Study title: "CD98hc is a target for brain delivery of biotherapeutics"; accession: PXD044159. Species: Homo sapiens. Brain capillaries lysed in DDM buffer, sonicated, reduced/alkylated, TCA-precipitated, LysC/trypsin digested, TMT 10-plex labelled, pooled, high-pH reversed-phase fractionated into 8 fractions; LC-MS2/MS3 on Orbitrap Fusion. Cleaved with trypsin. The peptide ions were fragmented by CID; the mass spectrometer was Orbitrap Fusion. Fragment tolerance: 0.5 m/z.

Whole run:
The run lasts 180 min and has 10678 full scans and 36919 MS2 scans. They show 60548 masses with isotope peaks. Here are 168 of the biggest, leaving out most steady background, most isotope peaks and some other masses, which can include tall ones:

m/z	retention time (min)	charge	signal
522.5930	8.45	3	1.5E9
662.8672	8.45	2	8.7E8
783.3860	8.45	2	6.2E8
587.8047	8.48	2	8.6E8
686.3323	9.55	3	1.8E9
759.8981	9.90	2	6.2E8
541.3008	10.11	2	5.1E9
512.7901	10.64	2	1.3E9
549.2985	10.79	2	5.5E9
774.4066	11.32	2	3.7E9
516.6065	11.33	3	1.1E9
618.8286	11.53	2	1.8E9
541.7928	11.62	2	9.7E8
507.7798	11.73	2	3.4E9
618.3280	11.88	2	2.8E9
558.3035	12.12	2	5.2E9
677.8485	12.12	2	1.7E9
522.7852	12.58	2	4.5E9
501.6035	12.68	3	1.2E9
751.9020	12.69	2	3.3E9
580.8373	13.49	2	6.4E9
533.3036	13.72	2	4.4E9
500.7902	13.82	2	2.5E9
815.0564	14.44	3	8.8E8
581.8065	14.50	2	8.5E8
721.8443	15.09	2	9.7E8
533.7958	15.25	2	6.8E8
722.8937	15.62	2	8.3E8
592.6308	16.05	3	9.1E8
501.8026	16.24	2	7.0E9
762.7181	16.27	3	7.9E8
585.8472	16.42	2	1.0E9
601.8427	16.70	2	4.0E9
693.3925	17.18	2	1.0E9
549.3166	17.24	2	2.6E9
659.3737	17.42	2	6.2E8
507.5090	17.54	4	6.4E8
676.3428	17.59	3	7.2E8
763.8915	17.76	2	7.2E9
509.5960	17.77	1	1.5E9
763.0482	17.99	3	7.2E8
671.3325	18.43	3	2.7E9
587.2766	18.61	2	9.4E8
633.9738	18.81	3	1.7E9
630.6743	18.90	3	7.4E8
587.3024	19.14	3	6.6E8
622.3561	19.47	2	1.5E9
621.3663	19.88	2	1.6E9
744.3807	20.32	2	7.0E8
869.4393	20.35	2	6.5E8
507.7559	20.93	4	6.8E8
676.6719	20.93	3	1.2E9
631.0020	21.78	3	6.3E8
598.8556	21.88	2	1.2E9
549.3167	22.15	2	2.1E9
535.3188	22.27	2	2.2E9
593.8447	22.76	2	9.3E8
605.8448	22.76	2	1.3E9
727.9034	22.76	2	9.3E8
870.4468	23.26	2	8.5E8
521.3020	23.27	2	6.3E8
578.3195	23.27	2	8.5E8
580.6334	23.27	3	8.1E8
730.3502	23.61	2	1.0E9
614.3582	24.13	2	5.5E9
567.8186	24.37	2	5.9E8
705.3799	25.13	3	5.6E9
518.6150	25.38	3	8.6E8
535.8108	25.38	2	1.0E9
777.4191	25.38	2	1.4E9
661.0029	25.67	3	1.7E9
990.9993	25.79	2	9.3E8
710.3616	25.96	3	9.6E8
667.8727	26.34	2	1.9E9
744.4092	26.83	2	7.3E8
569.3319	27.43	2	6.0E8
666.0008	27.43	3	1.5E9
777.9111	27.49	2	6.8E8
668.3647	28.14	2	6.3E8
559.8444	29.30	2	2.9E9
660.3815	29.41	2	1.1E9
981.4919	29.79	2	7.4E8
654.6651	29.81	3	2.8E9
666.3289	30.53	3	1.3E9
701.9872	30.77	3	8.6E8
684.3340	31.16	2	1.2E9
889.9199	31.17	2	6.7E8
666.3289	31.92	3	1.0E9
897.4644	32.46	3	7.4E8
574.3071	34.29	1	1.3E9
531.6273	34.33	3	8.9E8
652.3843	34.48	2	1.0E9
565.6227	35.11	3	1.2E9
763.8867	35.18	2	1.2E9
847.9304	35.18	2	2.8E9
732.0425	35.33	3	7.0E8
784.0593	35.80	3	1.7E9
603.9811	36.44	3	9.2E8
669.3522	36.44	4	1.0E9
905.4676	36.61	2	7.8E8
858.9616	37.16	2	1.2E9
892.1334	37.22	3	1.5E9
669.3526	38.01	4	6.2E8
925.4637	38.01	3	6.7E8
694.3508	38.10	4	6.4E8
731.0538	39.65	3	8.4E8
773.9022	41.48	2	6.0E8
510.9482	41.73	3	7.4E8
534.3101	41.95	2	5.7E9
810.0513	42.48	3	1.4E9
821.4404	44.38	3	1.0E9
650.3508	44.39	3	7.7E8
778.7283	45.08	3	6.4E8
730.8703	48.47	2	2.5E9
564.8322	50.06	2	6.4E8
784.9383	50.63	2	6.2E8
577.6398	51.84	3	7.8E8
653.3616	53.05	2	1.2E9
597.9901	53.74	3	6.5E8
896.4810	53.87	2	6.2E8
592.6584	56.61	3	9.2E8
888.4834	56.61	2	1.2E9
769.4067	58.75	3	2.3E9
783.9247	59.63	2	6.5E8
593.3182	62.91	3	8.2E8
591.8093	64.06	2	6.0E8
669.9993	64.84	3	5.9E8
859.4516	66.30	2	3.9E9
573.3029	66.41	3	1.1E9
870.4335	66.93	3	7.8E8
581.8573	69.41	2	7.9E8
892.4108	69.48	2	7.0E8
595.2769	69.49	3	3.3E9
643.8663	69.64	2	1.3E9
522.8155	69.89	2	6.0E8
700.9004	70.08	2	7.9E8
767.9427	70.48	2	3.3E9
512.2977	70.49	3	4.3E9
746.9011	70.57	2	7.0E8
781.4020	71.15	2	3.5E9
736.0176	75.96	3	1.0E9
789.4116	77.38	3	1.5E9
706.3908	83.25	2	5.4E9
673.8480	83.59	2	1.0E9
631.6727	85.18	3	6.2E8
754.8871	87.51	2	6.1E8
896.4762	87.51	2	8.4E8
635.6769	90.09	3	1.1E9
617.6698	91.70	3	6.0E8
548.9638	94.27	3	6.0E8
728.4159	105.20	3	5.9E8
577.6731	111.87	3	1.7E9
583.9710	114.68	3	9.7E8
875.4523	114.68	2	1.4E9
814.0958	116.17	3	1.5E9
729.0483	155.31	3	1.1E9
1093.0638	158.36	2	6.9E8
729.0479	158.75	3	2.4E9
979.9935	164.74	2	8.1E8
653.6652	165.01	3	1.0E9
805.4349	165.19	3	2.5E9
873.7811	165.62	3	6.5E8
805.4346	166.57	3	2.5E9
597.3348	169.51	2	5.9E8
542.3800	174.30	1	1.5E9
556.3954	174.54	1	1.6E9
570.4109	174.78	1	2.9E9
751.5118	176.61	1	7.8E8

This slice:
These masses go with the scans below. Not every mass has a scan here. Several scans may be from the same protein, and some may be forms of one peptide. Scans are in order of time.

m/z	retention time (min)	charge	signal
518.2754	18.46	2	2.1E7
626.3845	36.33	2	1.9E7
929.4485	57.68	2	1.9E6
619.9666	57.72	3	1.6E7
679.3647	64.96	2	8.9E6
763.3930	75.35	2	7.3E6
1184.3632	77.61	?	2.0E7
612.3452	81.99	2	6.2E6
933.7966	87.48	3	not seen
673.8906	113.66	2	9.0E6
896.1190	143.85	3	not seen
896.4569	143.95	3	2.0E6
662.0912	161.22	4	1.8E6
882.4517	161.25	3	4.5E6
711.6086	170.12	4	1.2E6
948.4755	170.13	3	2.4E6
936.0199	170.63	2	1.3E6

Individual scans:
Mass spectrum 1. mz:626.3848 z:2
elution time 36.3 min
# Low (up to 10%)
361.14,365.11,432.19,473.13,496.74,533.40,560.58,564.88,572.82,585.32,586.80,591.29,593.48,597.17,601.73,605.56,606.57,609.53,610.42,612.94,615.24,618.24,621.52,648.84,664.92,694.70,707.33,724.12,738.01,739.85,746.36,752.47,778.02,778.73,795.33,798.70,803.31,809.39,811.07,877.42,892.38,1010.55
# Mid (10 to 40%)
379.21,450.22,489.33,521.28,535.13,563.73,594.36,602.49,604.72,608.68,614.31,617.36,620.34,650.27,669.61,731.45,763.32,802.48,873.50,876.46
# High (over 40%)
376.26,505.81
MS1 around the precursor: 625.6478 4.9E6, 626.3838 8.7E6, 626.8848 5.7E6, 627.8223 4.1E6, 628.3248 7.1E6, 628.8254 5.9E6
Top candidate: LQHAAELIK(tmt) - 0.99
Protein: Programmed cell death 6-interacting protein (PDCD6IP, Q8WUM4)
Peak identities:
361.14 b3-H2O
376.26 y1
379.21 b3
432.19 b4-H2O
450.22 b4
489.33 y2
505.81 y7++
521.28 b5
602.49 y3
617.36 prec-H2O++
650.27 b6
731.45 y4
746.36 b7-NH3
763.32 b7
802.48 y5
803.31 y5 M+1
873.50 y6
876.46 b8
877.42 b8 M+1
1010.55 y7

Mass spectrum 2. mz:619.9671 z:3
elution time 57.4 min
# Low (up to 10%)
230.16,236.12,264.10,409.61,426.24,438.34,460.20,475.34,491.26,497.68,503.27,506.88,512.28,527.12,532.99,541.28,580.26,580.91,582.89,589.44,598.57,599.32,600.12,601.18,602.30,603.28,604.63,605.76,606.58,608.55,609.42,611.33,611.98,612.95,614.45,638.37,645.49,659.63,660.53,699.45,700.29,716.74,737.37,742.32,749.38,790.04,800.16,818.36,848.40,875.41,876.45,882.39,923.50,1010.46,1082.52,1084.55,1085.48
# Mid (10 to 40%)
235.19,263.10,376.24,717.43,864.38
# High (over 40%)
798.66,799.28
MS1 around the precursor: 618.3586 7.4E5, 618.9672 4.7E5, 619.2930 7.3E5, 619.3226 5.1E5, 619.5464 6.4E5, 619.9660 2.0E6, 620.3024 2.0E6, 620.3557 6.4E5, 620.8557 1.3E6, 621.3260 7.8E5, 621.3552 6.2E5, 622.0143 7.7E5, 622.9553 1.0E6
Top candidate: YVYDSAFHPDTGEK(tmt) - 0.99
Protein: Sideroflexin-3 (SFXN3, Q9BWM7)
Peak identities:
235.19 a2
263.10 b2
376.24 y1
438.34 y6++
506.88 y7++
580.26 y8++
659.63 y10++
798.66 y12++

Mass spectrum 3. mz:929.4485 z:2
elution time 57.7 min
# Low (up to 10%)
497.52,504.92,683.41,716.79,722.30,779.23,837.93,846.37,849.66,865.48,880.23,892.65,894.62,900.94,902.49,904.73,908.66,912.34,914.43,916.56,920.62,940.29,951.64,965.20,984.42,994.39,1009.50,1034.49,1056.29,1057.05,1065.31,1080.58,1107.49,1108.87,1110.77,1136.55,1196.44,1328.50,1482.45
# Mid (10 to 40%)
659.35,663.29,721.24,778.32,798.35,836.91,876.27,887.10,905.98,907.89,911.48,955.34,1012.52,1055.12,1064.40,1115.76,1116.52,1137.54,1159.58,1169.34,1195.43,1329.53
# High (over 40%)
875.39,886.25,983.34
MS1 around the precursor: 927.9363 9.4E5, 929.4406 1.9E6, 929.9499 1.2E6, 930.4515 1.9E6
Top candidate: YVYDSAFHPDTGEK(tmt) - 0.99
Protein: Sideroflexin-3 (SFXN3, Q9BWM7)
Peak identities:
659.35 y10++
663.29 y4
716.79 y11++
778.32 y5
779.23 y5 M+1
798.35 y12++
846.37 b7
875.39 y6
876.27 y6 M+1
920.62 prec-H2O++
955.34 a8
983.34 b8
984.42 b8 M+1
994.39 y7-H2O
1012.52 y7
1159.58 y8
1195.43 b10
1196.44 b10 M+1
1482.45 b13

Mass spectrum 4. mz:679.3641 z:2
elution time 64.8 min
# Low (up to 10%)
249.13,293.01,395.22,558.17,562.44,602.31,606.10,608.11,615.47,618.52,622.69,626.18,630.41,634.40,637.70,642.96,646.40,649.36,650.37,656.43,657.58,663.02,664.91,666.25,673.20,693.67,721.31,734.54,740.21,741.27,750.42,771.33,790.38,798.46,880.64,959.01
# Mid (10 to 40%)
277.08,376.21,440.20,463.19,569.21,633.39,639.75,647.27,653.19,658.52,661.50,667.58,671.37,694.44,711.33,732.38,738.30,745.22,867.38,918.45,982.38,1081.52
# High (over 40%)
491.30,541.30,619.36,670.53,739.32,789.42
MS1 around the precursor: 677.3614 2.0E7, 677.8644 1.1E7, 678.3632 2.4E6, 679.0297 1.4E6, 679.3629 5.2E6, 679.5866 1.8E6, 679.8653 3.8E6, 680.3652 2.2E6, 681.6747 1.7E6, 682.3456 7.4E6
Top candidate: LYYEGLQDK(tmt) - 0.99
Protein: Hepatocyte growth factor-regulated tyrosine kinase substrate (HGS, O14964)
Peak identities:
249.13 a2
277.08 b2
376.21 y1
395.22 y5++
440.20 b3
491.30 y2
541.30 y7++
569.21 b4
602.31 y3-NH3
619.36 y3
622.69 y8++
626.18 b5
670.53 prec-H2O++
711.33 a6
721.31 b6-H2O
732.38 y4
739.32 b6
740.21 b6 M+1
771.33 y5-H2O
789.42 y5
790.38 y5 M+1
867.38 b7
918.45 y6
982.38 b8
1081.52 y7

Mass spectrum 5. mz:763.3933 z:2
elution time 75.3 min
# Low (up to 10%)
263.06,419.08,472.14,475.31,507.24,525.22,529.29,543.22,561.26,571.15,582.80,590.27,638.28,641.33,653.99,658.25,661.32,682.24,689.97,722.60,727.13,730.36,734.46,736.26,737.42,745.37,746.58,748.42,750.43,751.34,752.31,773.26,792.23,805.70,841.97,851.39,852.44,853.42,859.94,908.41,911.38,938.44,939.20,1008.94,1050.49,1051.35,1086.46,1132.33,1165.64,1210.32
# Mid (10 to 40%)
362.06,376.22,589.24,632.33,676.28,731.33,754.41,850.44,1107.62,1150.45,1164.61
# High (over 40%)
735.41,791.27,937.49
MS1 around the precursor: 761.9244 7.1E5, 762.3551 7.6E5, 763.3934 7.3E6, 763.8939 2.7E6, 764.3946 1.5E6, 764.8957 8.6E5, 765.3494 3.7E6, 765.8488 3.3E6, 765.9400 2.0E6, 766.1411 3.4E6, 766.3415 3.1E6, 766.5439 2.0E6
Top candidate: M(ox)DVGGLSDPYVK(tmt) - 0.99
Protein: Synaptotagmin-1 (SYT1, P21579) (or a close relative)
Peak identities:
263.06 b2
362.06 b3
376.22 y1
419.08 b4
475.31 y2
561.26 a6
571.15 b6-H2O
582.80 y9++
589.24 b6
590.27 b6 M+1
632.33 y10++
638.28 y3
658.25 b7-H2O
676.28 b7
689.97 y11++
735.41 y4
736.26 y4 M+1
754.41 prec-H2O++
773.26 b8-H2O
791.27 b8
792.23 b8 M+1
850.44 y5
851.39 y5 M+1
937.49 y6
938.44 y6 M+1
1050.49 y7
1051.35 b10
1107.62 y8
1150.45 b11
1164.61 y9
1165.64 y9 M+1

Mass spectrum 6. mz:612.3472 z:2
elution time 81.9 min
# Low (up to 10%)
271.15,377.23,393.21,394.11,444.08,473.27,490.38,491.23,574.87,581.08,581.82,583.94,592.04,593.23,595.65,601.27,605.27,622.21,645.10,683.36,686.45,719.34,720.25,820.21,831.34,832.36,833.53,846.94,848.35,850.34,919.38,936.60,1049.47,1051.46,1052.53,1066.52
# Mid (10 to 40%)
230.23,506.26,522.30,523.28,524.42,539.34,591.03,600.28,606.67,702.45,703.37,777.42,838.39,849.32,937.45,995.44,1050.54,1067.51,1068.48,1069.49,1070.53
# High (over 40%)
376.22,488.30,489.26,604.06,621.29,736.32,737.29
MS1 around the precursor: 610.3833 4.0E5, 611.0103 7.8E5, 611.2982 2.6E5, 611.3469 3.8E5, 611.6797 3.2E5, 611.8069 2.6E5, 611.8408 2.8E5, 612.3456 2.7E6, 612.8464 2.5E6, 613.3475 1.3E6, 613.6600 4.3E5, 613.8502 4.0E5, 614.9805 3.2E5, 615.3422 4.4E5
Top candidate: (tmt)-YEVDTVLR - 0.98
Protein: Brevican core protein (BCAN, Q96GW7)
Peak identities:
271.15 y2-NH3
393.21 b1
488.30 y4
522.30 b2
621.29 b3
622.21 b3 M+1
702.45 y6
736.32 b4
831.34 y7
936.60 b6
1049.47 b7

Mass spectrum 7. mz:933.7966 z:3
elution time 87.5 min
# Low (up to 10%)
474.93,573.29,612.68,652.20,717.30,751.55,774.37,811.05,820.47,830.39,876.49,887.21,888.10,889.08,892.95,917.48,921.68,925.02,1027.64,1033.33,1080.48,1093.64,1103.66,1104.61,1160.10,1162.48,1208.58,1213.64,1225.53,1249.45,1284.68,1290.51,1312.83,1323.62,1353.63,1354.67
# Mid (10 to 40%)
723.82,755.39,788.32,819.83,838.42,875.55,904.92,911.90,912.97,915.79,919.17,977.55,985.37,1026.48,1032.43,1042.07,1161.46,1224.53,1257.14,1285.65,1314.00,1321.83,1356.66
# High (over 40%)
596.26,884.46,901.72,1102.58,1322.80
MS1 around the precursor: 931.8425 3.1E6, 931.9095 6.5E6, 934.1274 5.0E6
Top candidate: (tmt)-GPPDFSSDEEREPTPVLGSGAAAAGR - 0.99
Protein: Lamina-associated polypeptide 2, isoforms beta/gamma (TMPO, P42167)
Peak identities:
573.29 y7
596.26 b4
717.30 y9
723.82 b11++
755.39 y16++
788.32 b12++
811.05 y17-H2O++
819.83 y17++
830.39 y10 or b6
838.42 y25+++
875.55 y18-H2O++
884.46 y18++
887.21 b14++
917.48 b7
985.37 b16++ or y20++
1026.48 y12
1027.64 y12 M+1
1032.43 b8
1033.33 b8 M+1
1042.07 b17++
1093.64 y22-H2O++
1102.58 y22++
1160.10 y23++
1161.46 b9
1162.48 b9 M+1
1208.58 y24++
1213.64 b22++
1224.53 y14
1225.53 y14 M+1
1257.14 y25++
1284.68 b24++
1290.51 b10
1353.63 y15
1354.67 y15 M+1

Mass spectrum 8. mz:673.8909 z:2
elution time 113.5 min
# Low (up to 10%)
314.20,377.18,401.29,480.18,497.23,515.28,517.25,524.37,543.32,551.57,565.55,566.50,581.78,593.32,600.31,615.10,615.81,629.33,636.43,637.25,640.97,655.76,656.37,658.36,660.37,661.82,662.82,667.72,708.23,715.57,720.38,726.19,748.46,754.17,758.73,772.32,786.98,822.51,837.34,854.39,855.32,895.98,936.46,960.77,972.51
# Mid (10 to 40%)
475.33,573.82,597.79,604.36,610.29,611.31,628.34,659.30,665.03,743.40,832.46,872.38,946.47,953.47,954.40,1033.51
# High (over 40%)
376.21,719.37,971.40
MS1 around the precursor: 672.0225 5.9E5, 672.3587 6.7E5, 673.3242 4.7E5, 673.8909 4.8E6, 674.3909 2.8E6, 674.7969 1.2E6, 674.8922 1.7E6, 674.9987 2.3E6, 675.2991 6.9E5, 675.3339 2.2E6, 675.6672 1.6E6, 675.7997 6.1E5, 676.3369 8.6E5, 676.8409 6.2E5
Top candidate: SLLSNLDEVK(tmt) - 0.99
Protein: Programmed cell death 6-interacting protein (PDCD6IP, Q8WUM4)
Peak identities:
314.20 b3
376.21 y1
377.18 y1 M+1
401.29 b4
475.33 y2
497.23 b5-H2O
515.28 b5
517.25 y7++
573.82 y8++
600.31 a6
604.36 y3
610.29 b6-H2O
611.31 b6-NH3
628.34 b6
629.33 b6 M+1
665.03 prec-H2O++
719.37 y4
720.38 y4 M+1
743.40 b7
832.46 y5
854.39 b8-H2O
855.32 b8-NH3
872.38 b8
946.47 y6
953.47 b9-H2O
971.40 b9
972.51 b9 M+1
1033.51 y7

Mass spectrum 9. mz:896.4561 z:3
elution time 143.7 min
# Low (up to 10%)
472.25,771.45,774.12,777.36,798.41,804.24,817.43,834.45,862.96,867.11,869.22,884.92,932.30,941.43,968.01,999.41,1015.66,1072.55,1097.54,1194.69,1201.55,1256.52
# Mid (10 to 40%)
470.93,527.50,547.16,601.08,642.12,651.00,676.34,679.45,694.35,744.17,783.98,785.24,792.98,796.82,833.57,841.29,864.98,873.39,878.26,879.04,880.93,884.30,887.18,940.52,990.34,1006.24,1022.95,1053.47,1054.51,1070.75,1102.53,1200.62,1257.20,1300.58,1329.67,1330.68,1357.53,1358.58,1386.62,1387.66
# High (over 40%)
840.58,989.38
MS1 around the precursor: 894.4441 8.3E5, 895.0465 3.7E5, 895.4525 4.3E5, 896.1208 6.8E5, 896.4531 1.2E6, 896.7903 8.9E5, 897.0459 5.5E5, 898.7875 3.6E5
Top candidate: (tmt)-ELPGSQVIFEGPTLGQQEDQER picked at isotope +1 - 0.99
Protein: Na(+)/citrate cotransporter (SLC13A5, Q86YT5)
Peak identities:
472.25 b2
547.16 y4
651.00 y11++
676.34 y5
679.45 y12++
694.35 b11++
783.98 b13-H2O++
792.98 b13++
804.24 y6
817.43 y14++
840.58 b14-H2O++
869.22 b15-H2O++
878.26 b15++
932.30 y7
940.52 b7
941.43 b7 M+1
989.38 y8
990.34 y8 M+1
1006.24 b17++
1053.47 b8
1070.75 b18++
1102.53 y9
1200.62 b9
1201.55 b9 M+1
1256.52 b21++
1300.58 y11
1329.67 b10
1330.68 b10 M+1
1357.53 y12
1386.62 b11

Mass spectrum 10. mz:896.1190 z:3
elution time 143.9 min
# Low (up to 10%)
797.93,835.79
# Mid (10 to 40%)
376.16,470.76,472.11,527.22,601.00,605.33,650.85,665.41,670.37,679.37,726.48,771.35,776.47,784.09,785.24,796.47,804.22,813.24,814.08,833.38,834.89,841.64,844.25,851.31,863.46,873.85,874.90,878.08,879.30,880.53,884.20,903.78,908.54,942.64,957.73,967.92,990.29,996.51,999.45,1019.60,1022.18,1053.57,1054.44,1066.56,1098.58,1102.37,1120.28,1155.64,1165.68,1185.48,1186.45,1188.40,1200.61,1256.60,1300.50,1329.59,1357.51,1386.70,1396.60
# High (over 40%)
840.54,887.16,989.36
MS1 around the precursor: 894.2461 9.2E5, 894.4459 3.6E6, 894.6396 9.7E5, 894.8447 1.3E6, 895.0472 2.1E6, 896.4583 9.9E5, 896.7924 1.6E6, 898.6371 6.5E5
Top candidate: (tmt)-ELPGSQVIFEGPTLGQQEDQER - 0.90
Protein: Na(+)/citrate cotransporter (SLC13A5, Q86YT5)
Peak identities:
650.85 y11++
679.37 y12++
784.09 b13-H2O++
804.22 y6
840.54 b14-H2O++
873.85 y15++
878.08 b15++
989.36 y8
990.29 y8 M+1
1053.57 b8
1054.44 b8 M+1
1102.37 y9
1185.48 y10-H2O
1186.45 y10-NH3
1200.61 b9
1256.60 b21++
1300.50 y11
1329.59 b10
1357.51 y12
1386.70 b11

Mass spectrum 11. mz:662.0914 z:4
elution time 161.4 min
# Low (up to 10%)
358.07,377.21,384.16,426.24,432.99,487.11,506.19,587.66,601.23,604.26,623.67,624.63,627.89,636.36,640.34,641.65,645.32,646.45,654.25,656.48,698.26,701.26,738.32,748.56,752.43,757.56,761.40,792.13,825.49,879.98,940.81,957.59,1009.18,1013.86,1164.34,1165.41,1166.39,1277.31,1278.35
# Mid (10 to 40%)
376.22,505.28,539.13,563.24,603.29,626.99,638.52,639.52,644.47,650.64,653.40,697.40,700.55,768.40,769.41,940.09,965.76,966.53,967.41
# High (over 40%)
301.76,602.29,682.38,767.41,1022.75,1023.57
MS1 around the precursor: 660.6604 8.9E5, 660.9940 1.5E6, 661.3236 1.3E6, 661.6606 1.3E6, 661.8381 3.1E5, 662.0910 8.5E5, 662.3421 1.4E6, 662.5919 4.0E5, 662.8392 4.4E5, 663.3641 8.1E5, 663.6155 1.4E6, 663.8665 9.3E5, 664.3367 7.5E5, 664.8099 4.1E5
Top candidate: (tmt)-PVIVEPMEQFDDEDGLPEK(tmt) - 0.99
Protein: Paraspeckle component 1 (PSPC1, Q8WXF1)
Peak identities:
301.76 y3++
376.22 y1
377.21 y1 M+1
426.24 b2
505.28 y2
602.29 y3
603.29 y3 M+1
623.67 y9++
626.99 b9++
638.52 b4
697.40 y10++ or y4-H2O
700.55 b10++
761.40 y11++
767.41 b5
768.40 b5 M+1
879.98 b13++
940.09 y14++
965.76 b15++
1022.75 b16++

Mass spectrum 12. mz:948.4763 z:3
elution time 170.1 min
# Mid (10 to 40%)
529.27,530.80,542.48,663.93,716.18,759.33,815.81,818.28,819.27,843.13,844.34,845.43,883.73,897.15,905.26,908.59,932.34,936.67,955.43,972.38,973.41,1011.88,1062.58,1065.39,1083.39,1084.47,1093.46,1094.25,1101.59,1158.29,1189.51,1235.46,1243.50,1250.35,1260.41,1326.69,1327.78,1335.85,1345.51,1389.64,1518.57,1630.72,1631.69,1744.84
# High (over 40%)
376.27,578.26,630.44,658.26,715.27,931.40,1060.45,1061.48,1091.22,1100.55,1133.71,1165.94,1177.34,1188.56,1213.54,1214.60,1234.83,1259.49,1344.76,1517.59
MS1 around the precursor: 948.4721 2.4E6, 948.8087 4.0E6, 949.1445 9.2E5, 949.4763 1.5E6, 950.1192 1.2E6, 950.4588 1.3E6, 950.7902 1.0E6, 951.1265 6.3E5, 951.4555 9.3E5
Top candidate: (tmt)-DALEC(cam)LEQAEEIIQQEHSDK(tmt) - 0.99
Protein: Interferon-induced protein with tetratricopeptide repeats 5 (IFIT5, Q13325)
Peak identities:
376.27 y1
529.27 b3
530.80 b7++
578.26 y3
658.26 b4
663.93 y9++
715.27 y4
716.18 y4 M+1
759.33 b11++
815.81 b12++
818.28 b5
819.27 b5 M+1
844.34 y5
931.40 b6
932.34 b6 M+1
936.67 b14++
955.43 y6-NH3
972.38 y6
973.41 y6 M+1
1060.45 b7
1061.48 b7 M+1
1065.39 b16++
1083.39 y7-NH3
1084.47 y16-H2O++
1093.46 y16++
1100.55 y7
1101.59 y7 M+1
1133.71 b17++
1158.29 y17++
1177.34 b18++
1188.56 b8
1189.51 b8 M+1
1213.54 y8
1234.83 b19++
1250.35 y19++
1259.49 b9
1260.41 b9 M+1
1326.69 y9
1517.59 b11
1518.57 b11 M+1
1630.72 b12
1631.69 b12 M+1

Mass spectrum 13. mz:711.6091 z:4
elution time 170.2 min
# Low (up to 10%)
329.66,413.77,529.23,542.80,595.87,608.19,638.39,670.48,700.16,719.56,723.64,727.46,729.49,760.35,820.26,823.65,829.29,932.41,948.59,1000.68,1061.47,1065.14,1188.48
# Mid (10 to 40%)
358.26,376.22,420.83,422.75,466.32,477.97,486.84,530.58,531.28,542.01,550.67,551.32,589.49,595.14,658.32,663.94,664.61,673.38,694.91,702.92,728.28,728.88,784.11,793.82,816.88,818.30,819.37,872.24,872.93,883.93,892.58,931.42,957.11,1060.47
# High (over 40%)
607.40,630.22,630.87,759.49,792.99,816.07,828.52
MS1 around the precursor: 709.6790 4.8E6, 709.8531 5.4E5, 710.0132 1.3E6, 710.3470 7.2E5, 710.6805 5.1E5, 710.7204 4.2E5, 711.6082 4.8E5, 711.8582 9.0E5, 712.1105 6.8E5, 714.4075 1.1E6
Same neutral mass as scan 12, at another charge and at about the same time. Recurring here: scan 12's b6, b7, b8, b11++, b12++, b16++, y1 and y9++.
Top candidate: (tmt)-DALEC(cam)LEQAEEIIQQEHSDK(tmt) - 0.99
Protein: Interferon-induced protein with tetratricopeptide repeats 5 (IFIT5, Q13325)
Peak identities:
329.66 b4++
358.26 y1-H2O or y4++
376.22 y1
422.75 y5++
486.84 y6++
529.23 b3 or y11+++
550.67 y7++
607.40 y8++
658.32 b4
663.94 y9++
694.91 b10++
728.28 y10++
759.49 b11++
792.99 y11++
816.07 b12++
818.30 b5
828.52 y12++
872.93 b13++
892.58 y13++
931.42 b6
932.41 b6 M+1
957.11 y14++
1000.68 b15++
1060.47 b7
1061.47 b7 M+1
1065.14 b16++
1188.48 b8

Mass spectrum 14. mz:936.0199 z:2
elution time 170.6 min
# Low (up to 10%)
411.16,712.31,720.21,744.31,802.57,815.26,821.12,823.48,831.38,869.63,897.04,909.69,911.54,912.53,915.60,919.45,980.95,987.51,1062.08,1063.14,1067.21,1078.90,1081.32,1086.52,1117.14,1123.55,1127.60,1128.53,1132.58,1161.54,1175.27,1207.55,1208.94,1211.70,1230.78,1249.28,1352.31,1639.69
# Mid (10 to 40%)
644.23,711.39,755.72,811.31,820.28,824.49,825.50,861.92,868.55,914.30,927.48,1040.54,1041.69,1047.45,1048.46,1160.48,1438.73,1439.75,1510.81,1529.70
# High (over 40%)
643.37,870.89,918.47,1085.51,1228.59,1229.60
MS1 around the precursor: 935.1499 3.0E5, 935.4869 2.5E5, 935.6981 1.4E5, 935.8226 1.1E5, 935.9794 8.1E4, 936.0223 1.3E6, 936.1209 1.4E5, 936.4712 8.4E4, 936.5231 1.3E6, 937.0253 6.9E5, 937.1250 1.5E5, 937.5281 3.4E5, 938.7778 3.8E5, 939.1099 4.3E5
Top candidate: (tmt)-IDGPVISESTPIAETI - 0.85
Protein: Lamina-associated polypeptide 2, isoforms beta/gamma (TMPO, P42167)
Peak identities:
643.37 y6
711.39 b5
712.31 b5 M+1
744.31 y7
824.49 b6
831.38 y8
911.54 b7
1040.54 b8
1047.45 y10
1127.60 b9
1160.48 y11
1161.54 y11 M+1
1228.59 b10
1438.73 b12
1510.81 y15-H2O

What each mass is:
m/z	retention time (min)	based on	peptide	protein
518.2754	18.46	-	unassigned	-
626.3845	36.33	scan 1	LQHAAELIK(tmt)	PDCD6IP
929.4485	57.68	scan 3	YVYDSAFHPDTGEK(tmt)	SFXN3
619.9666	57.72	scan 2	YVYDSAFHPDTGEK(tmt)	SFXN3
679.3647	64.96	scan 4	LYYEGLQDK(tmt)	HGS
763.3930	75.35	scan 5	M(ox)DVGGLSDPYVK(tmt)	SYT1 (or a close relative)
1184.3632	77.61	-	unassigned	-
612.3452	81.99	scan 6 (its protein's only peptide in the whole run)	(tmt)-YEVDTVLR	BCAN (rests on one peptide)
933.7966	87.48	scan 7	(tmt)-GPPDFSSDEEREPTPVLGSGAAAAGR	TMPO
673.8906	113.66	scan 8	SLLSNLDEVK(tmt)	PDCD6IP
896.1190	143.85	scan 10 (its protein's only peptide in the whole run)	(tmt)-ELPGSQVIFEGPTLGQQEDQER	SLC13A5 (rests on one peptide)
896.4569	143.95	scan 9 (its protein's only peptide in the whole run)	(tmt)-ELPGSQVIFEGPTLGQQEDQER picked at isotope +1	SLC13A5 (rests on one peptide)
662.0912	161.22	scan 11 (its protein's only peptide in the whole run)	(tmt)-PVIVEPMEQFDDEDGLPEK(tmt)	PSPC1 (rests on one peptide)
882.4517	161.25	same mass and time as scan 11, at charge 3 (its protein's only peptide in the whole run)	(tmt)-PVIVEPMEQFDDEDGLPEK(tmt)	PSPC1 (rests on one peptide)
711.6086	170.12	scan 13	(tmt)-DALEC(cam)LEQAEEIIQQEHSDK(tmt)	IFIT5
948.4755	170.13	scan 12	(tmt)-DALEC(cam)LEQAEEIIQQEHSDK(tmt)	IFIT5
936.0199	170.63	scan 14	(tmt)-IDGPVISESTPIAETI	TMPO

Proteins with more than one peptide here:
- Scans 1 and 8: 2 peptides of Programmed cell death 6-interacting protein (PDCD6IP, Q8WUM4). These scans cover residues 277-285 and 554-563 of its 868 residues.
- Scans 7 and 14: 2 peptides of Lamina-associated polypeptide 2, isoforms beta/gamma (TMPO, P42167). These scans cover residues 61-86 and 270-285 of its 454 residues.